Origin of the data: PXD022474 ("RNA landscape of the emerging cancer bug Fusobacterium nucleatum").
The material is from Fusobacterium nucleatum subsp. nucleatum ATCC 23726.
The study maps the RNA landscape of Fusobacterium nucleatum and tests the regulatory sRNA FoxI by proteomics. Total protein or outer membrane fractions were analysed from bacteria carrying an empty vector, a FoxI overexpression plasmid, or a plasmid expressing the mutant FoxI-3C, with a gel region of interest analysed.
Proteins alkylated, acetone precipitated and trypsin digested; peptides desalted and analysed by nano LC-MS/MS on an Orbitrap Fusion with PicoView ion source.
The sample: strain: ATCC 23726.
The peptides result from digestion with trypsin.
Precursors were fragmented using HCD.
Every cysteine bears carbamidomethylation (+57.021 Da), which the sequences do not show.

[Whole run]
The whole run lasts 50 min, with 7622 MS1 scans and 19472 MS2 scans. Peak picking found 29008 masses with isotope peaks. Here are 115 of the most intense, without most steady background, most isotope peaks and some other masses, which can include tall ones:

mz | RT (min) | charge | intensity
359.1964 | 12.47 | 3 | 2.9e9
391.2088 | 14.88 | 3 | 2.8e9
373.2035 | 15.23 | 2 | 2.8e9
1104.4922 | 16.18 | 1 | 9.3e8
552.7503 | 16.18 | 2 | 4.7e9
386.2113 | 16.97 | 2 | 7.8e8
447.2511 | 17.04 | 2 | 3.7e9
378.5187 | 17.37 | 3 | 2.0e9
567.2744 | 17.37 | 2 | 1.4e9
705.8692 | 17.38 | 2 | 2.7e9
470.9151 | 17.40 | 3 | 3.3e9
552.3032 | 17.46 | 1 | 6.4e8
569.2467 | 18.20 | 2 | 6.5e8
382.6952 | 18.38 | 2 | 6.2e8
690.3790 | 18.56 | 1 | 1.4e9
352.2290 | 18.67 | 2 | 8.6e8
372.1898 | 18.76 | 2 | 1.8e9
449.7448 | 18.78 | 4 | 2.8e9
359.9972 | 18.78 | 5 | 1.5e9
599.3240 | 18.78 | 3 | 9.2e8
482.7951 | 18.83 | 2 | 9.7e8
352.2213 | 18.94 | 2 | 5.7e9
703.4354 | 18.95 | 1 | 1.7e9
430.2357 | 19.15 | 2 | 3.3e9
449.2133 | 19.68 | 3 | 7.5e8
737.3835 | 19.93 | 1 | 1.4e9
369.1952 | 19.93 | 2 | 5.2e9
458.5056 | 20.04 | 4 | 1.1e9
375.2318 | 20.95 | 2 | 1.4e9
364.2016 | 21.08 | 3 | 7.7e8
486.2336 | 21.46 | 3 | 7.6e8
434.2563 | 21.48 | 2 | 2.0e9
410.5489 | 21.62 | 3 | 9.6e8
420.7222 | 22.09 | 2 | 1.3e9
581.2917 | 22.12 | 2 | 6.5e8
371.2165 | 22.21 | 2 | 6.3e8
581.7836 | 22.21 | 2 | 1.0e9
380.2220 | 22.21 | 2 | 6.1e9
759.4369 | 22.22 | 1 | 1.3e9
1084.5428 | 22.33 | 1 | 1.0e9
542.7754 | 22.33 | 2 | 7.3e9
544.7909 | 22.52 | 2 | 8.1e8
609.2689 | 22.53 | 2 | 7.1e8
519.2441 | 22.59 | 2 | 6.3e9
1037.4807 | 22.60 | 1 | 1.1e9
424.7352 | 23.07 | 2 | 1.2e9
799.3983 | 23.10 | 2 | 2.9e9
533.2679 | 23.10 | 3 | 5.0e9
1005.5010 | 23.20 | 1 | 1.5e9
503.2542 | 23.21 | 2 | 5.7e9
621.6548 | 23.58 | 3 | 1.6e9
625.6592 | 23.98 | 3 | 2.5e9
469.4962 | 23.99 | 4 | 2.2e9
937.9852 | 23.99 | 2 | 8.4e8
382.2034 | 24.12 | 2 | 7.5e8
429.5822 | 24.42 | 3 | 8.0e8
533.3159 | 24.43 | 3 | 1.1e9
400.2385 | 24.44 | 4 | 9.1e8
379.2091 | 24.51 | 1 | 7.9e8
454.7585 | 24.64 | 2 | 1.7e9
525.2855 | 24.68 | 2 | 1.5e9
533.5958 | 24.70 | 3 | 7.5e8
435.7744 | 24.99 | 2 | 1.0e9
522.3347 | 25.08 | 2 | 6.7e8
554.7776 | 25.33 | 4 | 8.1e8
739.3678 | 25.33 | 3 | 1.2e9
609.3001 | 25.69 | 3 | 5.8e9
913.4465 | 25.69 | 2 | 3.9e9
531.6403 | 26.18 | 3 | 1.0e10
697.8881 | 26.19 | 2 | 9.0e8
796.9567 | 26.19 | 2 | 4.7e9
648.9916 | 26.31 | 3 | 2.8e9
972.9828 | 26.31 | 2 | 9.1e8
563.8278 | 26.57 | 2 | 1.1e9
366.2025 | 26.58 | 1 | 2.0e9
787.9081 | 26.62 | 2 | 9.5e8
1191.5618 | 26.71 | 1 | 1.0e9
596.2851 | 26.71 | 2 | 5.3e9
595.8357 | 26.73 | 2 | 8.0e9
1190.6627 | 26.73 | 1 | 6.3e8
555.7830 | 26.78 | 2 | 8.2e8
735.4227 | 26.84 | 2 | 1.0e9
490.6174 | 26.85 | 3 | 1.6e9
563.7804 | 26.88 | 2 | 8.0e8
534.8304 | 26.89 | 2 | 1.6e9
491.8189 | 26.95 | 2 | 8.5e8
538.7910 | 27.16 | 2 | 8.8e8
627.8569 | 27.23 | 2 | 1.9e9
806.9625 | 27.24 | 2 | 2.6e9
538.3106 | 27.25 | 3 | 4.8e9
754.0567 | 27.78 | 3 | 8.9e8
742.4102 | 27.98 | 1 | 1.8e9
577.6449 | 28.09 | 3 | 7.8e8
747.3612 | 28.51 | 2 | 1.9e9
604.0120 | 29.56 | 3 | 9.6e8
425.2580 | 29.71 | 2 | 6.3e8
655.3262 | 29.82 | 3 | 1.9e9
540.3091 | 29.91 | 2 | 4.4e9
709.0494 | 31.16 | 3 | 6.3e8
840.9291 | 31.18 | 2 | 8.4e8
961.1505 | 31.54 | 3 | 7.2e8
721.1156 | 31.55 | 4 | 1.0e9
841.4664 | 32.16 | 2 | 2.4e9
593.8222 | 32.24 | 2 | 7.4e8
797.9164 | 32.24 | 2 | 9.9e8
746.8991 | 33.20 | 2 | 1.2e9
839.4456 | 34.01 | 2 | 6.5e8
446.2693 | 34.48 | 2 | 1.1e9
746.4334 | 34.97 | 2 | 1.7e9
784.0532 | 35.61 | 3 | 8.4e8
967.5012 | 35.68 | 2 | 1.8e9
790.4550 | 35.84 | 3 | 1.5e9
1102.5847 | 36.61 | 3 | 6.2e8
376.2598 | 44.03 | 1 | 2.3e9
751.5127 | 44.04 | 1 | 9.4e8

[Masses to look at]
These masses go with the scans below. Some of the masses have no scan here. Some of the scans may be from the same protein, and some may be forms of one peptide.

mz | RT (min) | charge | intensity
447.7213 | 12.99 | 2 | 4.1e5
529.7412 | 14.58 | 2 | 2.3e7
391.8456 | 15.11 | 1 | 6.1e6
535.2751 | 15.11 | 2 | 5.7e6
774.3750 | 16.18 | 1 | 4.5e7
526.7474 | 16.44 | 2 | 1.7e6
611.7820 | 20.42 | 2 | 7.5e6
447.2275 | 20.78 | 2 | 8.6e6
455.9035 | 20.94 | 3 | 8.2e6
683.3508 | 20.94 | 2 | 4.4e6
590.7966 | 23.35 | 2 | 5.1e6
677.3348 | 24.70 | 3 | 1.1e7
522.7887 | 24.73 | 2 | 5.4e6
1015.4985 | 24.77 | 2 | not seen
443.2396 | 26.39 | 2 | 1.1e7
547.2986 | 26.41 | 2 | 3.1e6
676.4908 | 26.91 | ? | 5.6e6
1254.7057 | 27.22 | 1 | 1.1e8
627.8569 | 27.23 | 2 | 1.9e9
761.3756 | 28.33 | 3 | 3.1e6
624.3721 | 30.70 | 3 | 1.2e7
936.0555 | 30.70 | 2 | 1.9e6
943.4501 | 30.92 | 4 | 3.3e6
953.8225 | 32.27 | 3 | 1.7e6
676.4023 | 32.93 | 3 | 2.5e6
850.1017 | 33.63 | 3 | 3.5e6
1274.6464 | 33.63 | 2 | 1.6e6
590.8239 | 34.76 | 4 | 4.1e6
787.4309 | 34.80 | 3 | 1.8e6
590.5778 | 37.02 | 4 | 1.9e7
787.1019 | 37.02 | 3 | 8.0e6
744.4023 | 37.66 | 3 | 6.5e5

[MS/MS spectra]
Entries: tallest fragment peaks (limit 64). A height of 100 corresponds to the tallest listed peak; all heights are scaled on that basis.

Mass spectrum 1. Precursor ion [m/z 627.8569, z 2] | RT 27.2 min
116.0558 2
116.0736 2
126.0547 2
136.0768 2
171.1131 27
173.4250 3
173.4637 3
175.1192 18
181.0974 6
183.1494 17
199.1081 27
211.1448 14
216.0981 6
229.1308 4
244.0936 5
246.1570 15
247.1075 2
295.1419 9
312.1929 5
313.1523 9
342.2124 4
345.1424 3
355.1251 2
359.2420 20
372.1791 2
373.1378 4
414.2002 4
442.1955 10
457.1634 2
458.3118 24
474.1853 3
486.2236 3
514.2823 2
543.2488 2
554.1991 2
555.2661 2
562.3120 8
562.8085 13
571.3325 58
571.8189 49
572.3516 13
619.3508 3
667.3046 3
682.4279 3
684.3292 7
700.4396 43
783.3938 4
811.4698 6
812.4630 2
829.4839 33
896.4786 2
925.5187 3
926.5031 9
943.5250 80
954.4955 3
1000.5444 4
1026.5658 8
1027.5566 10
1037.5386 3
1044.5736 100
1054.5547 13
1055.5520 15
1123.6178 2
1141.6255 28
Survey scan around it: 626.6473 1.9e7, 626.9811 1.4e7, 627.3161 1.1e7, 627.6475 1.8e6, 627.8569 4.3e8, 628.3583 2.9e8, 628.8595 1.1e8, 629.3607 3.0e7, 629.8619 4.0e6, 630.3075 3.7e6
Identified fragments:
175.1192 y1 +R
246.1570 y2 +A
359.2420 y3 +I
458.3118 y4 +V
700.4396 y6 +EL
829.4839 y7 +E
943.5250 y8 +N
1044.5736 y9 +T
1141.6255 y10 +P
211.1448 b2 +IP
312.1929 b3 +T
684.3292 b6 +NEE
896.4786 b8 +LV
229.1308 y2-NH3
342.2124 y3-NH3
682.4279 y6-H2O
811.4698 y7-H2O
812.4630 y7-NH3
925.5187 y8-H2O
926.5031 y8-NH3
1026.5658 y9-H2O
1027.5566 y9-NH3
514.2823 y9-NH3²⁺
1123.6178 y10-H2O
562.3120 y10-H2O²⁺
562.8085 y10-NH3²⁺
183.1494 a2
619.3508 precursor-NH3²⁺
171.1131 int PT-CO
181.0974 int PT-H2O
199.1081 int PT
216.0981 int TN
244.0936 int NE
295.1419 int PTN-H2O
313.1523 int PTN
345.1424 int TNE
355.1251 int NEE-H2O
372.1791 int EEL
373.1378 int NEE
442.1955 int PTNE
474.1853 int TNEE
486.2236 int NEEL
First choice: IPTNEELVIAR
ID confidence: 99%

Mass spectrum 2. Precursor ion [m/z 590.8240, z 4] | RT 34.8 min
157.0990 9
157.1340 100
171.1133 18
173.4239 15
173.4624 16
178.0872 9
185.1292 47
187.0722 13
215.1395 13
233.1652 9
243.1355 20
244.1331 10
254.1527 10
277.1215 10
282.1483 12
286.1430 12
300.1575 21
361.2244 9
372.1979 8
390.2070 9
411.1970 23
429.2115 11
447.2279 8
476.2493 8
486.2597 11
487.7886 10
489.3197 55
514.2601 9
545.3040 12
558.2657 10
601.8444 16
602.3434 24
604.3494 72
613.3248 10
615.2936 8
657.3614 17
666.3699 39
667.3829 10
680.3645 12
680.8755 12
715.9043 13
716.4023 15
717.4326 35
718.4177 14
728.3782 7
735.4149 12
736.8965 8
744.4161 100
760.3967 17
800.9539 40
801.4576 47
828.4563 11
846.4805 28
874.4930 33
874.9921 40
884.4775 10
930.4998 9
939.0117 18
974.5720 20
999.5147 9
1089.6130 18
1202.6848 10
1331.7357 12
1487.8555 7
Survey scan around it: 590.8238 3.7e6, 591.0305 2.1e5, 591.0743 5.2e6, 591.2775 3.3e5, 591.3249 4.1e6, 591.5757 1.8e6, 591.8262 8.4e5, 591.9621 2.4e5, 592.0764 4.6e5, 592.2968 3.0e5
Identified fragments:
489.3197 y4
604.3494 y5 +N[Deamidated]
717.4326 y6 +I
846.4805 y7 +E
974.5720 y8 +K
487.7886 y8²⁺
1089.6130 y9 +D
545.3040 y9²⁺
1202.6848 y10 +L
601.8444 y10²⁺
1331.7357 y11 +E
666.3699 y11²⁺
715.9043 y12²⁺ +V
744.4161 y13²⁺ +G
800.9539 y14²⁺ +L
874.4930 y15²⁺ +F
939.0117 y16²⁺ +E
185.1292 b2 +AL
613.3248 b6
760.3967 b7 +F
930.4998 b9 +LG
828.4563 y7-H2O
657.3614 y11-H2O²⁺
735.4149 y13-H2O²⁺
157.1340 a2
157.0990 int GV
171.1133 int GL
187.0722 int EG
215.1395 int LE-CO
243.1355 int LE
244.1331 int DK
277.1215 int EF
282.1483 int LEG-H2O
286.1430 int GVE
300.1575 int LEG
372.1979 int LEF-H2O
390.2070 int LEF
447.2279 int GLEF
486.2597 int ELDK
716.4023 y12²⁺+i
801.4576 y14²⁺+i
874.9921 y15²⁺+i
First choice: ALEGLEFLGVELDKEIN[Deamidated]SVRK
ID confidence: 99%

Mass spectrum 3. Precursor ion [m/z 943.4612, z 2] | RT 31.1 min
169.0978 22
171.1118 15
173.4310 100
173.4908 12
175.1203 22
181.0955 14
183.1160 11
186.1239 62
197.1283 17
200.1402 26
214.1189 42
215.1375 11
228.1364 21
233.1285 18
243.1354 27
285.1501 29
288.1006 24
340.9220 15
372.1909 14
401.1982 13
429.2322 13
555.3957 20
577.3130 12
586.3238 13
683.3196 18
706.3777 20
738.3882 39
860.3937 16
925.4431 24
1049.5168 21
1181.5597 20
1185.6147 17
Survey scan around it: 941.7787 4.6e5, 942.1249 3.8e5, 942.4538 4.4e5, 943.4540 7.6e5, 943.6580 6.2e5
Identified fragments: -
First choice: unknown

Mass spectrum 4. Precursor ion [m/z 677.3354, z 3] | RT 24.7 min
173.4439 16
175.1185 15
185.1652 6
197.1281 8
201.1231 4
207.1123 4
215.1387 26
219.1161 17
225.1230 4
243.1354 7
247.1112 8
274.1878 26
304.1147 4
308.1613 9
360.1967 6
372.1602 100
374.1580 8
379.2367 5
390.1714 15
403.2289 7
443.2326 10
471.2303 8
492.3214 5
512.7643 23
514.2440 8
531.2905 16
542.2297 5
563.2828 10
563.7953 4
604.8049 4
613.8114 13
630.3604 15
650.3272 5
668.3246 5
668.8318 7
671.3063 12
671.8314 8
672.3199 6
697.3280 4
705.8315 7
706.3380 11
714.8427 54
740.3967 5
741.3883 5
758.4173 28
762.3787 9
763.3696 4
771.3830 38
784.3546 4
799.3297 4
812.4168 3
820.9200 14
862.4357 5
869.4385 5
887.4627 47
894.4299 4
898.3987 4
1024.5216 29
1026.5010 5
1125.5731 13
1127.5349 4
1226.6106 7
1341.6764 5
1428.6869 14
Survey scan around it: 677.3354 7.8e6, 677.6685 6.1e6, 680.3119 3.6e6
Identified fragments:
175.1185 y1 +R
274.1878 y2 +V
403.2289 y3 +E
531.2905 y4 +Q
630.3604 y5 +V
758.4173 y6 +Q
887.4627 y7 +E
1024.5216 y8 +H
512.7643 y8²⁺
1125.5731 y9 +T
563.2828 y9²⁺
1226.6106 y10 +T
613.8114 y10²⁺
1428.6869 y12 +SD
714.8427 y12²⁺
771.3830 y13²⁺ +I
820.9200 y14²⁺ +V
894.4299 y15²⁺ +M[Oxidation]
243.1354 b2 +EL
390.1714 b3 +M[Oxidation]
741.3883 y6-NH3
604.8049 y10-H2O²⁺
705.8315 y12-H2O²⁺
762.3787 y13-H2O²⁺
862.4357 y15-CH4SO²⁺
225.1230 b2-H2O
372.1602 b3-H2O
471.2303 b4-H2O
215.1387 a2
201.1231 int IS
219.1161 int M[Oxidation]V-CO
247.1112 int M[Oxidation]V
304.1147 int SDT
360.1967 int LM[Oxidation]V
706.3380 y12-H2O²⁺+i
First choice: ELM[Oxidation]VISDTTHEQVQEVR
ID confidence: 99%

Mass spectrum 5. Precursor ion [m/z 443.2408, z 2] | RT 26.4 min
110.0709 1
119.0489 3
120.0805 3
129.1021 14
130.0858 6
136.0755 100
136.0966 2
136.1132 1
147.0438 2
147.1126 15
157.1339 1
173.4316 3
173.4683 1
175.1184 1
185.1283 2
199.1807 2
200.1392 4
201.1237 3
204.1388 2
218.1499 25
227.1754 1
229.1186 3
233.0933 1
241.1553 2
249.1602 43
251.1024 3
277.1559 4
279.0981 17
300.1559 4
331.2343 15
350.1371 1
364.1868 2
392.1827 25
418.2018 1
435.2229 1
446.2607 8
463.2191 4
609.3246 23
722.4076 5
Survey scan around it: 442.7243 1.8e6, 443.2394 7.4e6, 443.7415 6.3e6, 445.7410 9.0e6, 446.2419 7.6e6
Identified fragments:
147.1126 y1 +K
218.1499 y2 +A
331.2343 y3 +L
446.2607 y4 +D
609.3246 y5 +Y
722.4076 y6 +I
277.1559 b2 +YI
129.1021 y1-H2O
130.0858 y1-NH3
200.1392 y2-H2O
201.1237 y2-NH3
249.1602 a2
157.1339 int LA-CO
185.1283 int LA
229.1186 int DL
251.1024 int YD-CO
279.0981 int YD
300.1559 int DLA
392.1827 int IYD
463.2191 int YDLA
136.0755 imm(Y)
First choice: YIYDLAK
ID confidence: 98%

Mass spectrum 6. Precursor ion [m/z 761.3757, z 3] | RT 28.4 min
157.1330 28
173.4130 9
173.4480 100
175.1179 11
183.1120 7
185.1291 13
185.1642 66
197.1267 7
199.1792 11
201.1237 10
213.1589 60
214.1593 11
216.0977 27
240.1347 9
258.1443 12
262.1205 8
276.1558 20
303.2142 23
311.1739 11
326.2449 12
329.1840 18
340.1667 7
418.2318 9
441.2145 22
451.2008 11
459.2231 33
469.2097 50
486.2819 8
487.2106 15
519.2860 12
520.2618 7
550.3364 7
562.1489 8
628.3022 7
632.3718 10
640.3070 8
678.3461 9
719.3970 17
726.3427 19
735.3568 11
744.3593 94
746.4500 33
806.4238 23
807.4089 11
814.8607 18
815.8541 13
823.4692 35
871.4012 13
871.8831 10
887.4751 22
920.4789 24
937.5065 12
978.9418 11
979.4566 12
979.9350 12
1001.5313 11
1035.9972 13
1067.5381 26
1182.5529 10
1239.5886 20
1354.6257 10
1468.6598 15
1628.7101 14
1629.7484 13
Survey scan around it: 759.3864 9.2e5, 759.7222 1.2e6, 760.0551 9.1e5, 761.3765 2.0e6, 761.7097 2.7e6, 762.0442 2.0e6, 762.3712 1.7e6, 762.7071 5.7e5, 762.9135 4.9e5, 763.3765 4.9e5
Identified fragments:
303.2142 y2 +RK
519.2860 y4 +TD
632.3718 y5 +L
719.3970 y6 +S
806.4238 y7 +S
920.4789 y8 +N
1067.5381 y9 +F
1182.5529 y10 +D
1239.5886 y11 +G
1354.6257 y12 +D
1468.6598 y13 +N
1628.7101 y14 +C
814.8607 y14²⁺
871.4012 y15²⁺ +I
978.9418 y17²⁺ +SQ
213.1589 b2 +VL
326.2449 b3 +L
185.1642 a2
329.1840 int LSQ
First choice: VLLSQICNDGDFNSSLTDRK
ID confidence: 99%

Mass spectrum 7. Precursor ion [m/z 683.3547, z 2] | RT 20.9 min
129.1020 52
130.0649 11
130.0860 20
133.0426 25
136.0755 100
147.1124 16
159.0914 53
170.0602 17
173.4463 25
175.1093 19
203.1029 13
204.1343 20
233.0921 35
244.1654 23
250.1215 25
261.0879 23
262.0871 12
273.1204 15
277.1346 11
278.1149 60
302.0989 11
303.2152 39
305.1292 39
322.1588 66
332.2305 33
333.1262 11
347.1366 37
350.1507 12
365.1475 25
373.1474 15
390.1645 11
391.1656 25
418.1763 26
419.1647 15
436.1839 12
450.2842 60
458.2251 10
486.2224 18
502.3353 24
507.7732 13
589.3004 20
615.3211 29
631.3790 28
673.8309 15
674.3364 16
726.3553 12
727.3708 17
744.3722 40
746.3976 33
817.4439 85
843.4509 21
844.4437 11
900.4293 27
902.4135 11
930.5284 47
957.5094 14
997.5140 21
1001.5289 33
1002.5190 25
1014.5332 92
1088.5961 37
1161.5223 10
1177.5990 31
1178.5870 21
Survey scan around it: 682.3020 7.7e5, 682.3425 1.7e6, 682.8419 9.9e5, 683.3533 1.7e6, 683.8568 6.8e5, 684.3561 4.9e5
Identified fragments:
147.1124 y1 +K
204.1343 y2 +G
332.2305 y3 +K
502.3353 y5 +GL
631.3790 y6 +E
817.4439 y8 +AD
930.5284 y9 +I
1088.5961 y11 +SA
278.1149 b2 +YN
365.1475 b3 +S
436.1839 b4 +A
129.1020 y1-H2O
130.0860 y1-NH3
261.0879 b2-NH3
347.1366 b3-H2O
418.1763 b4-H2O
250.1215 a2
273.1204 int NSA
302.0989 int DEG
136.0755 imm(Y)
First choice: YNSAIADEGLKGK
ID confidence: 99%

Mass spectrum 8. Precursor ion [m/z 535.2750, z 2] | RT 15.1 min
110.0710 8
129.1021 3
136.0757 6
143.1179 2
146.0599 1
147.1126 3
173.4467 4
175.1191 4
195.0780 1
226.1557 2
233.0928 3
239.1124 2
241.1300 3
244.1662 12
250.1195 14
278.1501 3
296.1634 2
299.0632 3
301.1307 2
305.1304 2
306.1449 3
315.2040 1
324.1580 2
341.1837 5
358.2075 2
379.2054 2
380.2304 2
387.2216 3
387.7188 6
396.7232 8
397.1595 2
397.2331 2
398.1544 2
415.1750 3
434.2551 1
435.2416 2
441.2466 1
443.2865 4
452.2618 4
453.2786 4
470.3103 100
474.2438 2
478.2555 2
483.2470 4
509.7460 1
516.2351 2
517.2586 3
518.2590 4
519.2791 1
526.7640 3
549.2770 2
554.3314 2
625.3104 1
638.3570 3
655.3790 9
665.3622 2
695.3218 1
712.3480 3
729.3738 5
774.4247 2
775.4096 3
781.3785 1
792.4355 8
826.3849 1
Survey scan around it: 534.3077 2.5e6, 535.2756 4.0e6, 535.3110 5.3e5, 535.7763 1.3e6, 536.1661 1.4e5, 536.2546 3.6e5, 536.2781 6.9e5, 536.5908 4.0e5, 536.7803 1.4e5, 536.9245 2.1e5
Identified fragments: -
First choice: not identified

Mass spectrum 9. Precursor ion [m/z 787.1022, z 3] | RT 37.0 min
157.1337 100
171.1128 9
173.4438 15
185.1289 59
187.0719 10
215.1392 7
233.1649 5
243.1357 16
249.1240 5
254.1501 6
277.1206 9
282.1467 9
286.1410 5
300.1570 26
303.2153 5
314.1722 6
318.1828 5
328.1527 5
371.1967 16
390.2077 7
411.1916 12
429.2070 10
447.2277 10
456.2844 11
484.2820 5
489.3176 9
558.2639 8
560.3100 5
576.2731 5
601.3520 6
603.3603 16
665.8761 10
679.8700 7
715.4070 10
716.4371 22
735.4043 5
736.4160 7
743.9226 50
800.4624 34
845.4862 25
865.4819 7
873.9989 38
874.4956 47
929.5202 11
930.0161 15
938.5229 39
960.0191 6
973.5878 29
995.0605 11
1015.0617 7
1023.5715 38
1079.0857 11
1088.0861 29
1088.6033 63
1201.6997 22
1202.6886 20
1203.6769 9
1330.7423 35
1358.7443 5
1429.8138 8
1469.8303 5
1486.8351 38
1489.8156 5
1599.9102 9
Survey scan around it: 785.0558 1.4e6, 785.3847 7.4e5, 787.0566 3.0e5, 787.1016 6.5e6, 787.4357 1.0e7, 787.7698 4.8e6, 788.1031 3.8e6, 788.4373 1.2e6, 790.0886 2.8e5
Against scan 2, this peptide measures about 0.98 Da lighter. Recurring here: scan 2's b2 and y4. Moved by the same mass: that scan's y5 to 603.3603, y6 to 716.4371, y7 to 845.4862, y8 to 973.5878, y10 to 1201.6997.
Identified fragments:
303.2153 y2 +RK
489.3176 y4 +SV
603.3603 y5 +N
716.4371 y6 +I
845.4862 y7 +E
973.5878 y8 +K
1088.6033 y9 +D
1201.6997 y10 +L
601.3520 y10²⁺
1330.7423 y11 +E
665.8761 y11²⁺
1429.8138 y12 +V
715.4070 y12²⁺
1486.8351 y13 +G
743.9226 y13²⁺
1599.9102 y14 +L
800.4624 y14²⁺
873.9989 y15²⁺ +F
938.5229 y16²⁺ +E
995.0605 y17²⁺ +L
1023.5715 y18²⁺ +G
1088.0861 y19²⁺ +E
185.1289 b2 +AL
314.1722 b3 +E
371.1967 b4 +G
484.2820 b5 +L
735.4043 y13-NH3²⁺
865.4819 y15-NH3²⁺
929.5202 y16-H2O²⁺
930.0161 y16-NH3²⁺
1015.0617 y18-NH3²⁺
1079.0857 y19-H2O²⁺
157.1337 a2
456.2844 a5
171.1128 int GL
187.0719 int EG
215.1392 int LE-CO
243.1357 int LE
249.1240 int EF-CO
277.1206 int EF
282.1467 int LEG-H2O
286.1410 int GVE
300.1570 int LEG
318.1828 int FLG
390.2077 int LEF
447.2277 int GLEF
874.4956 y15²⁺+i
First choice: ALEGLEFLGVELDKEINSVRK
ID confidence: 99%

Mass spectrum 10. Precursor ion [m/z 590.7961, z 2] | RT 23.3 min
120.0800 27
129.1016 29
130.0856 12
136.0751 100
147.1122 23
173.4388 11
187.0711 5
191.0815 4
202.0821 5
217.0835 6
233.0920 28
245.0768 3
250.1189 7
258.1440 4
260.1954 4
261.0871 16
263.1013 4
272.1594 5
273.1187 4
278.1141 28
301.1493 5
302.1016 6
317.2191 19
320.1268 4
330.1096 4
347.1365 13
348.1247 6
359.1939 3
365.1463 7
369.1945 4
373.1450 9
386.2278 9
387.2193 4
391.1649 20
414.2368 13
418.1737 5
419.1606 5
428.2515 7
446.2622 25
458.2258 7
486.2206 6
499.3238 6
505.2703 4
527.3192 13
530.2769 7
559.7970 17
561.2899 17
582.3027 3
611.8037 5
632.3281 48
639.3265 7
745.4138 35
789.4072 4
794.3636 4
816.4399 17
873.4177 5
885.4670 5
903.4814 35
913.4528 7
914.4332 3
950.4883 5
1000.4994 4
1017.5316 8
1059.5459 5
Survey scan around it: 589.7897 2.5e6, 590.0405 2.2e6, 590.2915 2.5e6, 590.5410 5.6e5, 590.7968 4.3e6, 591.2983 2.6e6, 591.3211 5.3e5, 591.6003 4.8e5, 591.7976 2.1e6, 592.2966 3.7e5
Relative to scan 7, this peptide measures about 185.12 Da lighter. Recurring here: that scan's b2, b3 and y1. Shifted by that mass: scan 7's y5 to 317.2191 (y3 here), y6 to 446.2622 (y4 here), y8 to 632.3281 (y6 here), y9 to 745.4138 (y7 here), y11 to 903.4814 (y9 here).
Identified fragments:
147.1122 y1 +K
260.1954 y2 +L
317.2191 y3 +G
446.2622 y4 +E
561.2899 y5 +D
632.3281 y6 +A
745.4138 y7 +I
816.4399 y8 +A
903.4814 y9 +S
1017.5316 y10 +N
278.1141 b2 +YN
365.1463 b3 +S
129.1016 y1-H2O
130.0856 y1-NH3
428.2515 y4-H2O
885.4670 y9-H2O
1000.4994 y10-NH3
261.0871 b2-NH3
347.1365 b3-H2O
348.1247 b3-NH3
418.1737 b4-H2O
419.1606 b4-NH3
250.1189 a2
187.0711 int AD
202.0821 int NS
217.0835 int DE-CO
245.0768 int DE
272.1594 int SAI
273.1187 int NSA
302.1016 int DEG
136.0751 imm(Y)
First choice: YNSAIADEGLK
ID confidence: 99%

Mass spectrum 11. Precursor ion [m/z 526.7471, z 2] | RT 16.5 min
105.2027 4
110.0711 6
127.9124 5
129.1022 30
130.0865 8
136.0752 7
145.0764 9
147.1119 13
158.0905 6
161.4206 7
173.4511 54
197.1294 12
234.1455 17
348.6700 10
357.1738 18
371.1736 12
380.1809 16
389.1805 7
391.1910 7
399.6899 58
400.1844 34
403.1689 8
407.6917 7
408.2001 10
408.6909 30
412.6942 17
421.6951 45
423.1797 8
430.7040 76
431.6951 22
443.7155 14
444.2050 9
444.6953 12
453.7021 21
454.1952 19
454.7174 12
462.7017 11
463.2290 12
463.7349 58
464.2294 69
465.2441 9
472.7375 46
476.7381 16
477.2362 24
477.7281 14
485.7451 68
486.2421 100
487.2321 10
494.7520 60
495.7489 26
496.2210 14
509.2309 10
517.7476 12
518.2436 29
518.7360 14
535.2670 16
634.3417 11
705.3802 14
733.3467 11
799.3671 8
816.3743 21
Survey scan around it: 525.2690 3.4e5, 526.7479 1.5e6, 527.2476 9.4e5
Identified fragments: -
First choice: none found

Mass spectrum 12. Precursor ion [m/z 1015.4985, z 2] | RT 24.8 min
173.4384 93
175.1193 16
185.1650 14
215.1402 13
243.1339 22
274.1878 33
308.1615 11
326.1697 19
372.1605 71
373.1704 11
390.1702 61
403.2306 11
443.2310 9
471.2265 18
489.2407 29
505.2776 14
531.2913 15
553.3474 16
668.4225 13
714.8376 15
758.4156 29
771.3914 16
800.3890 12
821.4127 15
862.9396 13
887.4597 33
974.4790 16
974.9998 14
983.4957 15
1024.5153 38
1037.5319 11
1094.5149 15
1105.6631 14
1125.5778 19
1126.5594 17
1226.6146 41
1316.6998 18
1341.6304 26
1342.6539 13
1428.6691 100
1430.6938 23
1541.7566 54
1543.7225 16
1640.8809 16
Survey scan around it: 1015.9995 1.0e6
Same neutral mass as scan 4, at another charge and at about the same time. Shared peaks include that scan's y6, y7, y8, y9, y10, y12, y12²⁺ and y13²⁺.
Identified fragments:
175.1193 y1 +R
274.1878 y2 +V
403.2306 y3 +E
531.2913 y4 +Q
758.4156 y6 +QV
887.4597 y7 +E
1024.5153 y8 +H
1125.5778 y9 +T
1226.6146 y10 +T
1341.6304 y11 +D
1428.6691 y12 +S
714.8376 y12²⁺
1541.7566 y13 +I
771.3914 y13²⁺
243.1339 b2 +EL
390.1702 b3 +M[Oxidation]
489.2407 b4 +V
326.1697 b3-CH4SO
372.1605 b3-H2O
471.2265 b4-H2O
215.1402 a2
983.4957 precursor-CH4SO²⁺
First choice: ELM[Oxidation]VISDTTHEQVQEVR
ID confidence: 99%

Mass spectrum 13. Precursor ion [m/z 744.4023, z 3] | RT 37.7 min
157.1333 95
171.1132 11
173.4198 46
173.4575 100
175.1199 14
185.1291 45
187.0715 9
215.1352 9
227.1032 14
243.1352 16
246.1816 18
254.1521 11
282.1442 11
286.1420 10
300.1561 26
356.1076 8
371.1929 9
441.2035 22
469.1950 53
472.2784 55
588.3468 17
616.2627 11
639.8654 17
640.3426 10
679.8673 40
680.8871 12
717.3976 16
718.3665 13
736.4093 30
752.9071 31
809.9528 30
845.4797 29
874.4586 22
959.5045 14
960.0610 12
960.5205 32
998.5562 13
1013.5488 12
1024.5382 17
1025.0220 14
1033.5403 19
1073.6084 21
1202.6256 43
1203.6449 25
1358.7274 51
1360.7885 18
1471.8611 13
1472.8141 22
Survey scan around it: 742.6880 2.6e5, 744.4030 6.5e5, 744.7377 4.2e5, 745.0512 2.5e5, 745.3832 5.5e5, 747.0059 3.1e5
Compared with scan 9, this peptide measures about 128.10 Da lighter. Shared peaks include that scan's b2 and b4. Moved by the same mass: that scan's y2 to 175.1199 (y1 here), y6 to 588.3468 (y5 here), y7 to 717.3976 (y6 here), y8 to 845.4797 (y7 here), y9 to 960.5205 (y8 here).
Identified fragments:
175.1199 y1 +R
588.3468 y5
717.3976 y6 +E
845.4797 y7 +K
960.5205 y8 +D
1073.6084 y9 +L
1202.6256 y10 +E
1358.7274 y12 +GV
679.8673 y12²⁺
736.4093 y13²⁺ +L
809.9528 y14²⁺ +F
874.4586 y15²⁺ +E
959.5045 y17²⁺ +GL
185.1291 b2 +AL
371.1929 b4 +EG
157.1333 a2
171.1132 int GL
187.0715 int EG
243.1352 int LE
282.1442 int LEG-H2O
286.1420 int GVE
300.1561 int LEG
First choice: ALEGLEFLGVELDKEINSVR
ID confidence: 99%

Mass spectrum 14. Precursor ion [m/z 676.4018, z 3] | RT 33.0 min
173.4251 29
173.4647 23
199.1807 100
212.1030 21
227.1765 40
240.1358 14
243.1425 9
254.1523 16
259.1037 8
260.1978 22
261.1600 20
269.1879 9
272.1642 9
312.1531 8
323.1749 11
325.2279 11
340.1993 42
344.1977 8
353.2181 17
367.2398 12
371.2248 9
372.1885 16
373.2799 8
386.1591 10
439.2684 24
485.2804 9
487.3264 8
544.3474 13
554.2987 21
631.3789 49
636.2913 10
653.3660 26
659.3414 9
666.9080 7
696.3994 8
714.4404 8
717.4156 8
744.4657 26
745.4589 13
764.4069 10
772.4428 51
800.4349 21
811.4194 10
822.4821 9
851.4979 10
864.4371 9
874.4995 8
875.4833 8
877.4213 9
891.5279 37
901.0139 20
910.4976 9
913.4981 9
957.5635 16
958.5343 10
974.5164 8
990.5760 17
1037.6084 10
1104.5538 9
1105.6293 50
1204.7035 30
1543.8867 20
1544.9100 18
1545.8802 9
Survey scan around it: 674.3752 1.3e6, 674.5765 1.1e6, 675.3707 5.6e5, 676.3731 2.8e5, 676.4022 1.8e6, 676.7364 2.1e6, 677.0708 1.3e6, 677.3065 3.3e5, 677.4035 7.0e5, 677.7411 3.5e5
Identified fragments:
260.1978 y2 +IK
373.2799 y3 +I
487.3264 y4 +N
544.3474 y5 +G
631.3789 y6 +S
744.4657 y7 +L
891.5279 y8 +F
1105.6293 y10 +DV
1204.7035 y11 +V
666.9080 y12²⁺ +K
1543.8867 y14 +PN
772.4428 y14²⁺
901.0139 y17²⁺ +GTV
957.5635 y18²⁺ +L
227.1765 b2 +IL
1037.6084 b10
874.4995 y8-NH3
367.2398 b4-H2O
199.1807 a2
212.1030 int PN
259.1037 int SGN
261.1600 int FL
340.1993 int PNK
372.1885 int LSGN
439.2684 int VPNK
554.2987 int PNKVD
653.3660 int PNKVDV
First choice: ILGTVPNKVDVFLSGNIIK
ID confidence: 99%

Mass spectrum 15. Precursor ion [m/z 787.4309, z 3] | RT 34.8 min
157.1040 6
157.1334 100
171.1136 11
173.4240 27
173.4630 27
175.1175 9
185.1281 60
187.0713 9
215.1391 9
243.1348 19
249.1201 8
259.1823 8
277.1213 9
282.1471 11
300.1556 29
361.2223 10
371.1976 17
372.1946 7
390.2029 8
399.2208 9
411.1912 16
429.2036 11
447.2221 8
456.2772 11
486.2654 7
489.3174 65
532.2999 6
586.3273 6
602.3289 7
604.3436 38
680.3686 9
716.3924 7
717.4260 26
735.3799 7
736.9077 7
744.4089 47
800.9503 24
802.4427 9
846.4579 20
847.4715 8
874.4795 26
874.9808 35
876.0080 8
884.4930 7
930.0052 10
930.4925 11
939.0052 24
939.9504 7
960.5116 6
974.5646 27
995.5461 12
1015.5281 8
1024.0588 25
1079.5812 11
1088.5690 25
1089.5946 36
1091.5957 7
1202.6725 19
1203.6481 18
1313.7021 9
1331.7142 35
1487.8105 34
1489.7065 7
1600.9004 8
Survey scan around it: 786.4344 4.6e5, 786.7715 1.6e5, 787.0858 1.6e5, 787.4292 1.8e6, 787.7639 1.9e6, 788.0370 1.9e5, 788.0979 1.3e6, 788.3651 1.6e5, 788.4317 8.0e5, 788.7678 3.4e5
The same neutral mass as scan 2, at another charge and at about the same time. The peaks in common include scan 2's y8, y9, y10, y11, y13²⁺, y14²⁺, y15²⁺ and y16²⁺.
Identified fragments:
489.3174 y4
604.3436 y5 +N[Deamidated]
717.4260 y6 +I
846.4579 y7 +E
974.5646 y8 +K
1089.5946 y9 +D
1202.6725 y10 +L
1331.7142 y11 +E
1487.8105 y13 +GV
744.4089 y13²⁺
1600.9004 y14 +L
800.9503 y14²⁺
874.4795 y15²⁺ +F
939.0052 y16²⁺ +E
995.5461 y17²⁺ +L
1024.0588 y18²⁺ +G
1088.5690 y19²⁺ +E
185.1281 b2 +AL
371.1976 b4 +EG
930.4925 b9
586.3273 y5-H2O
1313.7021 y11-H2O
930.0052 y16-H2O²⁺
1079.5812 y19-H2O²⁺
157.1334 a2
171.1136 int GL
187.0713 int EG
215.1391 int LE-CO
243.1348 int LE
282.1471 int LEG-H2O
300.1556 int LEG
372.1946 int LEF-H2O
390.2029 int LEF
447.2221 int GLEF
874.9808 y15²⁺+i
First choice: ALEGLEFLGVELDKEIN[Deamidated]SVRK
ID confidence: 99%

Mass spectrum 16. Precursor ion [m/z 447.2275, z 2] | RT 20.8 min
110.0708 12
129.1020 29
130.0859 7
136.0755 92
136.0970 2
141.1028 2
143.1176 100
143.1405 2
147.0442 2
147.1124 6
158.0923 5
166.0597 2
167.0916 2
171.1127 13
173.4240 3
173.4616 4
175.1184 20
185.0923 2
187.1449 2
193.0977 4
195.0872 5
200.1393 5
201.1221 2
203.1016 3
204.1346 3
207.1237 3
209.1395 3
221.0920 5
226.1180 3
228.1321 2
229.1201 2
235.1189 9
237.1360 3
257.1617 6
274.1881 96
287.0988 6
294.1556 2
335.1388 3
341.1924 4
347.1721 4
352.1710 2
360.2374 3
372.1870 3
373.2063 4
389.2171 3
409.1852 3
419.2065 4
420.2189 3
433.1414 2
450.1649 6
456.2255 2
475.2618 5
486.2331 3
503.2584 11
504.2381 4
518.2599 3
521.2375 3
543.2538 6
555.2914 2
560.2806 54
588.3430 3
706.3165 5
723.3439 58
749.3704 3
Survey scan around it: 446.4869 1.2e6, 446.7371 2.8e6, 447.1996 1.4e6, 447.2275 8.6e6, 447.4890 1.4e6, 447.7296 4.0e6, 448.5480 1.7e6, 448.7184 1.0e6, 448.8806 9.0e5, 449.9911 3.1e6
Identified fragments:
175.1184 y1 +R
274.1881 y2 +V
389.2171 y3 +D
503.2584 y4 +N
560.2806 y5 +G
723.3439 y6 +Y
171.1127 b2 +GI
158.0923 y1-NH3
257.1617 y2-NH3
372.1870 y3-NH3
486.2331 y4-NH3
543.2538 y5-NH3
706.3165 y6-NH3
143.1176 a2
193.0977 int YG-CO
221.0920 int YG
287.0988 int GND
335.1388 int YGN
450.1649 int YGND
136.0755 imm(Y)
First choice: GIYGNDVR
ID confidence: 99%

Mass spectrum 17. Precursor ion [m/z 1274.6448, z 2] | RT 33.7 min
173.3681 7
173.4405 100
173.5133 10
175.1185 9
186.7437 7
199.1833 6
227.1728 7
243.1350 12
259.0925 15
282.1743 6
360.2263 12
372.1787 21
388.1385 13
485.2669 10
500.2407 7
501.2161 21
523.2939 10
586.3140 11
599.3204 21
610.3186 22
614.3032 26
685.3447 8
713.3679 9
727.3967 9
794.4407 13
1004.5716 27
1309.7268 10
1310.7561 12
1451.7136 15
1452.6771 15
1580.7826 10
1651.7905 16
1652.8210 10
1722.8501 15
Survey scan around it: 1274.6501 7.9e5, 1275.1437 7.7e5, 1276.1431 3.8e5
Identified fragments:
360.2263 y4
523.2939 y5 +Y
610.3186 y6 +S
794.4407 y8 +AL
1004.5716 y10 +PI
1451.7136 y14
1580.7826 y15 +E
1651.7905 y16 +A
1722.8501 y17 +A
227.1728 b2 +IL
485.2669 b4 +EE
614.3032 b5 +E
727.3967 b6 +I
199.1833 a2
372.1787 int LEE
501.2161 int LEEE
First choice: ILEEEIVAAEGCTEPIALSYAAAK
ID confidence: 99%

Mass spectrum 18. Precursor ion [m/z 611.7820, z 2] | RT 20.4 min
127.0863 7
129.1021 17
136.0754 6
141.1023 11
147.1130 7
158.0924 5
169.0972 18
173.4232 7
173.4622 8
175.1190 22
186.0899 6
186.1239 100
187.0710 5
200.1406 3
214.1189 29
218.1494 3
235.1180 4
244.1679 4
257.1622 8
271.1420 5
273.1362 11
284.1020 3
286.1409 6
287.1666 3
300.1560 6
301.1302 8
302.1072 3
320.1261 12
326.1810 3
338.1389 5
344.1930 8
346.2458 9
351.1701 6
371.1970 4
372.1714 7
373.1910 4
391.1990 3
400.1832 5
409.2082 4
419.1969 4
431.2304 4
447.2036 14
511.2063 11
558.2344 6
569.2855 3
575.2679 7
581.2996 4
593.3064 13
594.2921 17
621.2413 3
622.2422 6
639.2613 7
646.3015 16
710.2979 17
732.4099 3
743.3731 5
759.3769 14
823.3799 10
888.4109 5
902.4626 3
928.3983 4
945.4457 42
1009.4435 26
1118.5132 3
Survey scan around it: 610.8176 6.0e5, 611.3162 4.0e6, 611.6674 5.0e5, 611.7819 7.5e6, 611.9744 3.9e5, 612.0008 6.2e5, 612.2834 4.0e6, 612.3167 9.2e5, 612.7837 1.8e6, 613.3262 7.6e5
Identified fragments:
147.1130 y1 +K
351.1701 y3 +GM[Oxidation]
511.2063 y4 +C
639.2613 y5 +Q
710.2979 y6 +A
823.3799 y7 +L
1009.4435 y9 +GE
214.1189 b2 +NV
271.1420 b3 +G
400.1832 b4 +E
129.1021 y1-H2O
447.2036 y4-CH4SO
646.3015 y6-CH4SO
945.4457 y9-CH4SO
186.1239 a2
286.1409 int VGE
300.1560 int GEL
First choice: NVGELAQCGM[Oxidation]K
ID confidence: 99%

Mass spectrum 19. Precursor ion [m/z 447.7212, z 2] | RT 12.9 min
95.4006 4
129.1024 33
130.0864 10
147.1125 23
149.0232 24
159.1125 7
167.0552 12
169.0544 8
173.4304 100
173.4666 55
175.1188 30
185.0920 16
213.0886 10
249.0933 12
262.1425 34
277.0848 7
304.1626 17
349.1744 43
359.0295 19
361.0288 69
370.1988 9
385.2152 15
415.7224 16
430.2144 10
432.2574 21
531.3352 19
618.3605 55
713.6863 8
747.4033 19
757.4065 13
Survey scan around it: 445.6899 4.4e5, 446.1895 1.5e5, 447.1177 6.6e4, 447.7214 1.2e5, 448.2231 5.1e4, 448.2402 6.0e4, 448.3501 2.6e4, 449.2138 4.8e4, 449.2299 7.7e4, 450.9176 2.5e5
Identified fragments:
175.1188 y1 +R
304.1626 y2 +E
432.2574 y3 +K
531.3352 y4 +V
618.3605 y5 +S
747.4033 y6 +E
277.0848 b2 +M[Oxidation]E
213.0886 b2-CH4SO
249.0933 a2
415.7224 precursor-CH4SO²⁺
First choice: M[Oxidation]ESVKER
ID confidence: 99%

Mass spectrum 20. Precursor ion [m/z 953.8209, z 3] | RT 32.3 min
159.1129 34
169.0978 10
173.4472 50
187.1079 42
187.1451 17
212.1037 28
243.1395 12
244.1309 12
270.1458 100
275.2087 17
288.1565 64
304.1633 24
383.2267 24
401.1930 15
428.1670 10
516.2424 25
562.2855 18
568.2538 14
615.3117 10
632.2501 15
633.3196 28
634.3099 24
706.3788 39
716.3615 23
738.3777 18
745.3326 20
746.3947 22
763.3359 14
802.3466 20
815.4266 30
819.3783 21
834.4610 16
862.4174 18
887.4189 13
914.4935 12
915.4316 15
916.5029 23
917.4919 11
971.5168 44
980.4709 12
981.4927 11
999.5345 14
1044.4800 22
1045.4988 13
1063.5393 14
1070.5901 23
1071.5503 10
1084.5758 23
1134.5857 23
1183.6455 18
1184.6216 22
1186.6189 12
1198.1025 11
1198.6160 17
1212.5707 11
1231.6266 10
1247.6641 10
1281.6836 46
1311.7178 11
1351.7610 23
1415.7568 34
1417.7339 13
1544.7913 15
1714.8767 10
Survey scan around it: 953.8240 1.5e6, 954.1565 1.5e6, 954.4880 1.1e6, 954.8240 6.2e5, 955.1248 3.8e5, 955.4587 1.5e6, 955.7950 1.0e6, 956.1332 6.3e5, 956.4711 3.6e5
Identified fragments:
275.2087 y2 +KK
562.2855 y5 +GDD
633.3196 y6 +A
746.3947 y7 +I
916.5029 y9 +GL
1063.5393 y10 +M[Oxidation]
1134.5857 y11 +A
1247.6641 y12 +I
1415.7568 y14 +PA
1544.7913 y15 +E
1714.8767 y17 +GI
914.4935 y18²⁺ +I
187.1079 b2 +SV
288.1565 b3 +T
244.1309 y4-H2O²⁺
615.3117 y6-H2O
1351.7610 y14-CH4SO
169.0978 b2-H2O
270.1458 b3-H2O
383.2267 b4-H2O
159.1129 a2
First choice: SVTIPNSEGM[Oxidation]IGIEPAIAM[Oxidation]GLIAGDDKK
ID confidence: 99%

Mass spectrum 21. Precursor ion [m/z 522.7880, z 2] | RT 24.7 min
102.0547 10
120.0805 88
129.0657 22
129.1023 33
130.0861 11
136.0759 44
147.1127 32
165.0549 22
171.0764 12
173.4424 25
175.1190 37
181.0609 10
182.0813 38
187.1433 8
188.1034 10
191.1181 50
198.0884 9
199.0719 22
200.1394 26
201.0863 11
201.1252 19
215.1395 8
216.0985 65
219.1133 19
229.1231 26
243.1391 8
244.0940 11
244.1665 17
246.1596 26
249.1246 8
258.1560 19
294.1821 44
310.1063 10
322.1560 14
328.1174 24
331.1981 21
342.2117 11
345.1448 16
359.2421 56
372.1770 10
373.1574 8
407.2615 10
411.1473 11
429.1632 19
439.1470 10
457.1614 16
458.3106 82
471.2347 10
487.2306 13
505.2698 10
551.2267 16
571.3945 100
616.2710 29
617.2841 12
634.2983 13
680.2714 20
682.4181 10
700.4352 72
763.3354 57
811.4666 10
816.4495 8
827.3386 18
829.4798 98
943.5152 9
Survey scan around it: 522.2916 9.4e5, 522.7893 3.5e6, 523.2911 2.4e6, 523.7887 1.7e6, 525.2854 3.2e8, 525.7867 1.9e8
Against scan 1, this peptide measures about 210.14 Da lighter. The peaks in common include scan 1's y1, y2, y3, y4, y6, y7 and y8.
Identified fragments:
175.1190 y1 +R
246.1596 y2 +A
359.2421 y3 +I
458.3106 y4 +V
571.3945 y5 +L
700.4352 y6 +E
829.4798 y7 +E
943.5152 y8 +N
216.0985 b2 +TN
345.1448 b3 +E
342.2117 y3-NH3
682.4181 y6-H2O
811.4666 y7-H2O
198.0884 b2-H2O
199.0719 b2-NH3
328.1174 b3-NH3
457.1614 b4-NH3
188.1034 a2
244.0940 int NE
372.1770 int EEL
102.0547 imm(E)
First choice: TNEELVIAR
ID confidence: 99%

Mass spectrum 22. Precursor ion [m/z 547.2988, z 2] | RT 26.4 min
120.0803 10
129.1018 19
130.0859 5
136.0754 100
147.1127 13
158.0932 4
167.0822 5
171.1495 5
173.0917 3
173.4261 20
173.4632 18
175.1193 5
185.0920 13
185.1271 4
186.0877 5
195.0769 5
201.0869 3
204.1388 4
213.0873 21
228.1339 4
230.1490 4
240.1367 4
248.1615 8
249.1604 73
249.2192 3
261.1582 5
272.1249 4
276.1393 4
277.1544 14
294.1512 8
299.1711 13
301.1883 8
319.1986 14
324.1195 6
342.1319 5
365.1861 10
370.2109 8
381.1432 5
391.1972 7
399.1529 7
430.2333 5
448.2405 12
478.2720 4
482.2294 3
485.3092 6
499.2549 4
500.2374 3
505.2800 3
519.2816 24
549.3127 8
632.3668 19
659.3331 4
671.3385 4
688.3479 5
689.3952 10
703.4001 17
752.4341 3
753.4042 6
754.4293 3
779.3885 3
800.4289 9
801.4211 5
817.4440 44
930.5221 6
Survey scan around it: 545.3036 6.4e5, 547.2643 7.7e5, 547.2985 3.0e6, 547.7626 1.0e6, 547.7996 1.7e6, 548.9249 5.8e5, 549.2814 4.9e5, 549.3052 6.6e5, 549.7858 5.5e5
Identified fragments:
147.1127 y1 +K
248.1615 y2 +T
319.1986 y3 +A
448.2405 y4 +E
519.2816 y5 +A
632.3668 y6 +L
703.4001 y7 +A
817.4440 y8 +N
930.5221 y9 +L
277.1544 b2 +YL
391.1972 b3 +N
129.1018 y1-H2O
130.0859 y1-NH3
230.1490 y2-H2O
301.1883 y3-H2O
430.2333 y4-H2O
800.4289 y8-NH3
249.1604 a2
158.0932 int NA-CO
173.0917 int AT
185.1271 int AL
186.0877 int NA
201.0869 int AE
228.1339 int LN
272.1249 int AEA
299.1711 int LNA
370.2109 int NALA
136.0754 imm(Y)
First choice: YLNALAEATK
ID confidence: 99%

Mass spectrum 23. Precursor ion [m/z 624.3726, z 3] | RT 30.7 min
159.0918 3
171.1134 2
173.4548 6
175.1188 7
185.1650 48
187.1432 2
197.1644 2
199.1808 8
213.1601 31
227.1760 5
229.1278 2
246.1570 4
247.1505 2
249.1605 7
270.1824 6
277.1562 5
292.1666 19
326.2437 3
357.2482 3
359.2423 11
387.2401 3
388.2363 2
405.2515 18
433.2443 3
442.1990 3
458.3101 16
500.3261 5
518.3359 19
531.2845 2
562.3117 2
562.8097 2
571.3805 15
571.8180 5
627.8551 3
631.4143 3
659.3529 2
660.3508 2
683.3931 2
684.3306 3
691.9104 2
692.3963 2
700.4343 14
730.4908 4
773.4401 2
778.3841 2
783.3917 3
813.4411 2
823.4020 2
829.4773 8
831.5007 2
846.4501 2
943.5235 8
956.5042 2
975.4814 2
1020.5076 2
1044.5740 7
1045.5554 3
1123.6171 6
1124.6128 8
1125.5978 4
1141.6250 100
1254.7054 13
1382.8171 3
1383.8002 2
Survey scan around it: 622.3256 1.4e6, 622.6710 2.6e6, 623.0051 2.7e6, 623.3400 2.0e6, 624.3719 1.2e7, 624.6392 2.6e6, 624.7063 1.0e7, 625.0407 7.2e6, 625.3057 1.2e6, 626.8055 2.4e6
Relative to scan 1, the neutral mass is about 616.40 Da heavier. Shared peaks include scan 1's y2, y3, y4, y6, y7, y8, y9 and y10.
Identified fragments:
175.1188 y1 +R
246.1570 y2 +A
359.2423 y3 +I
458.3101 y4 +V
700.4343 y6 +EL
829.4773 y7 +E
943.5235 y8 +N
1044.5740 y9 +T
1141.6250 y10 +P
1254.7054 y11 +I
627.8551 y11²⁺
1382.8171 y12 +K
691.9104 y12²⁺
773.4401 y13²⁺ +Y
213.1601 b2 +VL
326.2437 b3 +I
730.4908 b6 +YKI
229.1278 y2-NH3
1123.6171 y10-H2O
1124.6128 y10-NH3
562.3117 y10-H2O²⁺
562.8097 y10-NH3²⁺
683.3931 y12-NH3²⁺
185.1650 a2
199.1808 int LI-CO
227.1760 int LI
249.1605 int IY-CO
277.1562 int IY
292.1666 int YK
405.2515 int IYK
518.3359 int LIYK
First choice: VLIYKIPTNEELVIAR
ID confidence: 99%

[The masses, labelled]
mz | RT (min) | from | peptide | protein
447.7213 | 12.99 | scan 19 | M[Oxidation]ESVKER | atoE
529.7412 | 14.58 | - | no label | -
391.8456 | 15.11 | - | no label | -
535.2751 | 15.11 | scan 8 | no label | -
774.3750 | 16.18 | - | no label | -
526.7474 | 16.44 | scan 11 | no label | -
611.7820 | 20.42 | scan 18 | NVGELAQCGM[Oxidation]K | FN1147
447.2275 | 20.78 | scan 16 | GIYGNDVR | FN1147
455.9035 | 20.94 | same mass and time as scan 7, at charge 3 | YNSAIADEGLKGK | FN1147
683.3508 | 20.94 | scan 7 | YNSAIADEGLKGK | FN1147
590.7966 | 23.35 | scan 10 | YNSAIADEGLK | FN1147
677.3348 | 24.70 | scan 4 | ELM[Oxidation]VISDTTHEQVQEVR | FN1147
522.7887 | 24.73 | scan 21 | TNEELVIAR | ackA
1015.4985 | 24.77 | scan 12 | ELM[Oxidation]VISDTTHEQVQEVR | FN1147
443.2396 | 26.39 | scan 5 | YIYDLAK | FN1147
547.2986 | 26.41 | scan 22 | YLNALAEATK | atoE
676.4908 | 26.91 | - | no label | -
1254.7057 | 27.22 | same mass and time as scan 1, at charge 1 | IPTNEELVIAR | ackA
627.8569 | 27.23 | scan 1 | IPTNEELVIAR | ackA
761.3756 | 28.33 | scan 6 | VLLSQICNDGDFNSSLTDRK | FN1147
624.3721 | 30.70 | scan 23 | VLIYKIPTNEELVIAR | ackA
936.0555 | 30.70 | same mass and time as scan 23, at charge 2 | VLIYKIPTNEELVIAR | ackA
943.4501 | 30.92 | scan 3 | no label | -
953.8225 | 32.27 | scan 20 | SVTIPNSEGM[Oxidation]IGIEPAIAM[Oxidation]GLIAGDDKK | FN1147
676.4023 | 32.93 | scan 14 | ILGTVPNKVDVFLSGNIIK | FN1147
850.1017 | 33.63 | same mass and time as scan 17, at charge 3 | ILEEEIVAAEGCTEPIALSYAAAK | FN1147
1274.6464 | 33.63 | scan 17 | ILEEEIVAAEGCTEPIALSYAAAK | FN1147
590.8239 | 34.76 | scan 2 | ALEGLEFLGVELDKEIN[Deamidated]SVRK | ackA
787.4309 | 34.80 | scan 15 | ALEGLEFLGVELDKEIN[Deamidated]SVRK | ackA
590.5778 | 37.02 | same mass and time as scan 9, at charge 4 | ALEGLEFLGVELDKEINSVRK | ackA
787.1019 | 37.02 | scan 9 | ALEGLEFLGVELDKEINSVRK | ackA
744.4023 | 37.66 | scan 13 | ALEGLEFLGVELDKEINSVR | ackA

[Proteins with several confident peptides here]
- Scans 1, 2, 9, 13, 15, 21 and 23: 5 peptides of Acetate kinase (ackA, Q8RED7). These scans cover residues 343-363 and 376-391 of its 398 residues.
- Scans 4, 5, 6, 7, 10, 12, 14, 16, 17, 18 and 20: 10 peptides of UPF0597 protein FN1147 (FN1147, Q8REF9). These scans cover residues 11-34, 38-56, 60-104, 156-175, 181-187, 204-216, 232-239 and 405-415 of its 427 residues.
- Scans 19 and 22: 2 peptides of Putative TIGR00366 family protein (atoE, D5RCR9). These scans cover residues 1-7 and 305-314 of its 458 residues.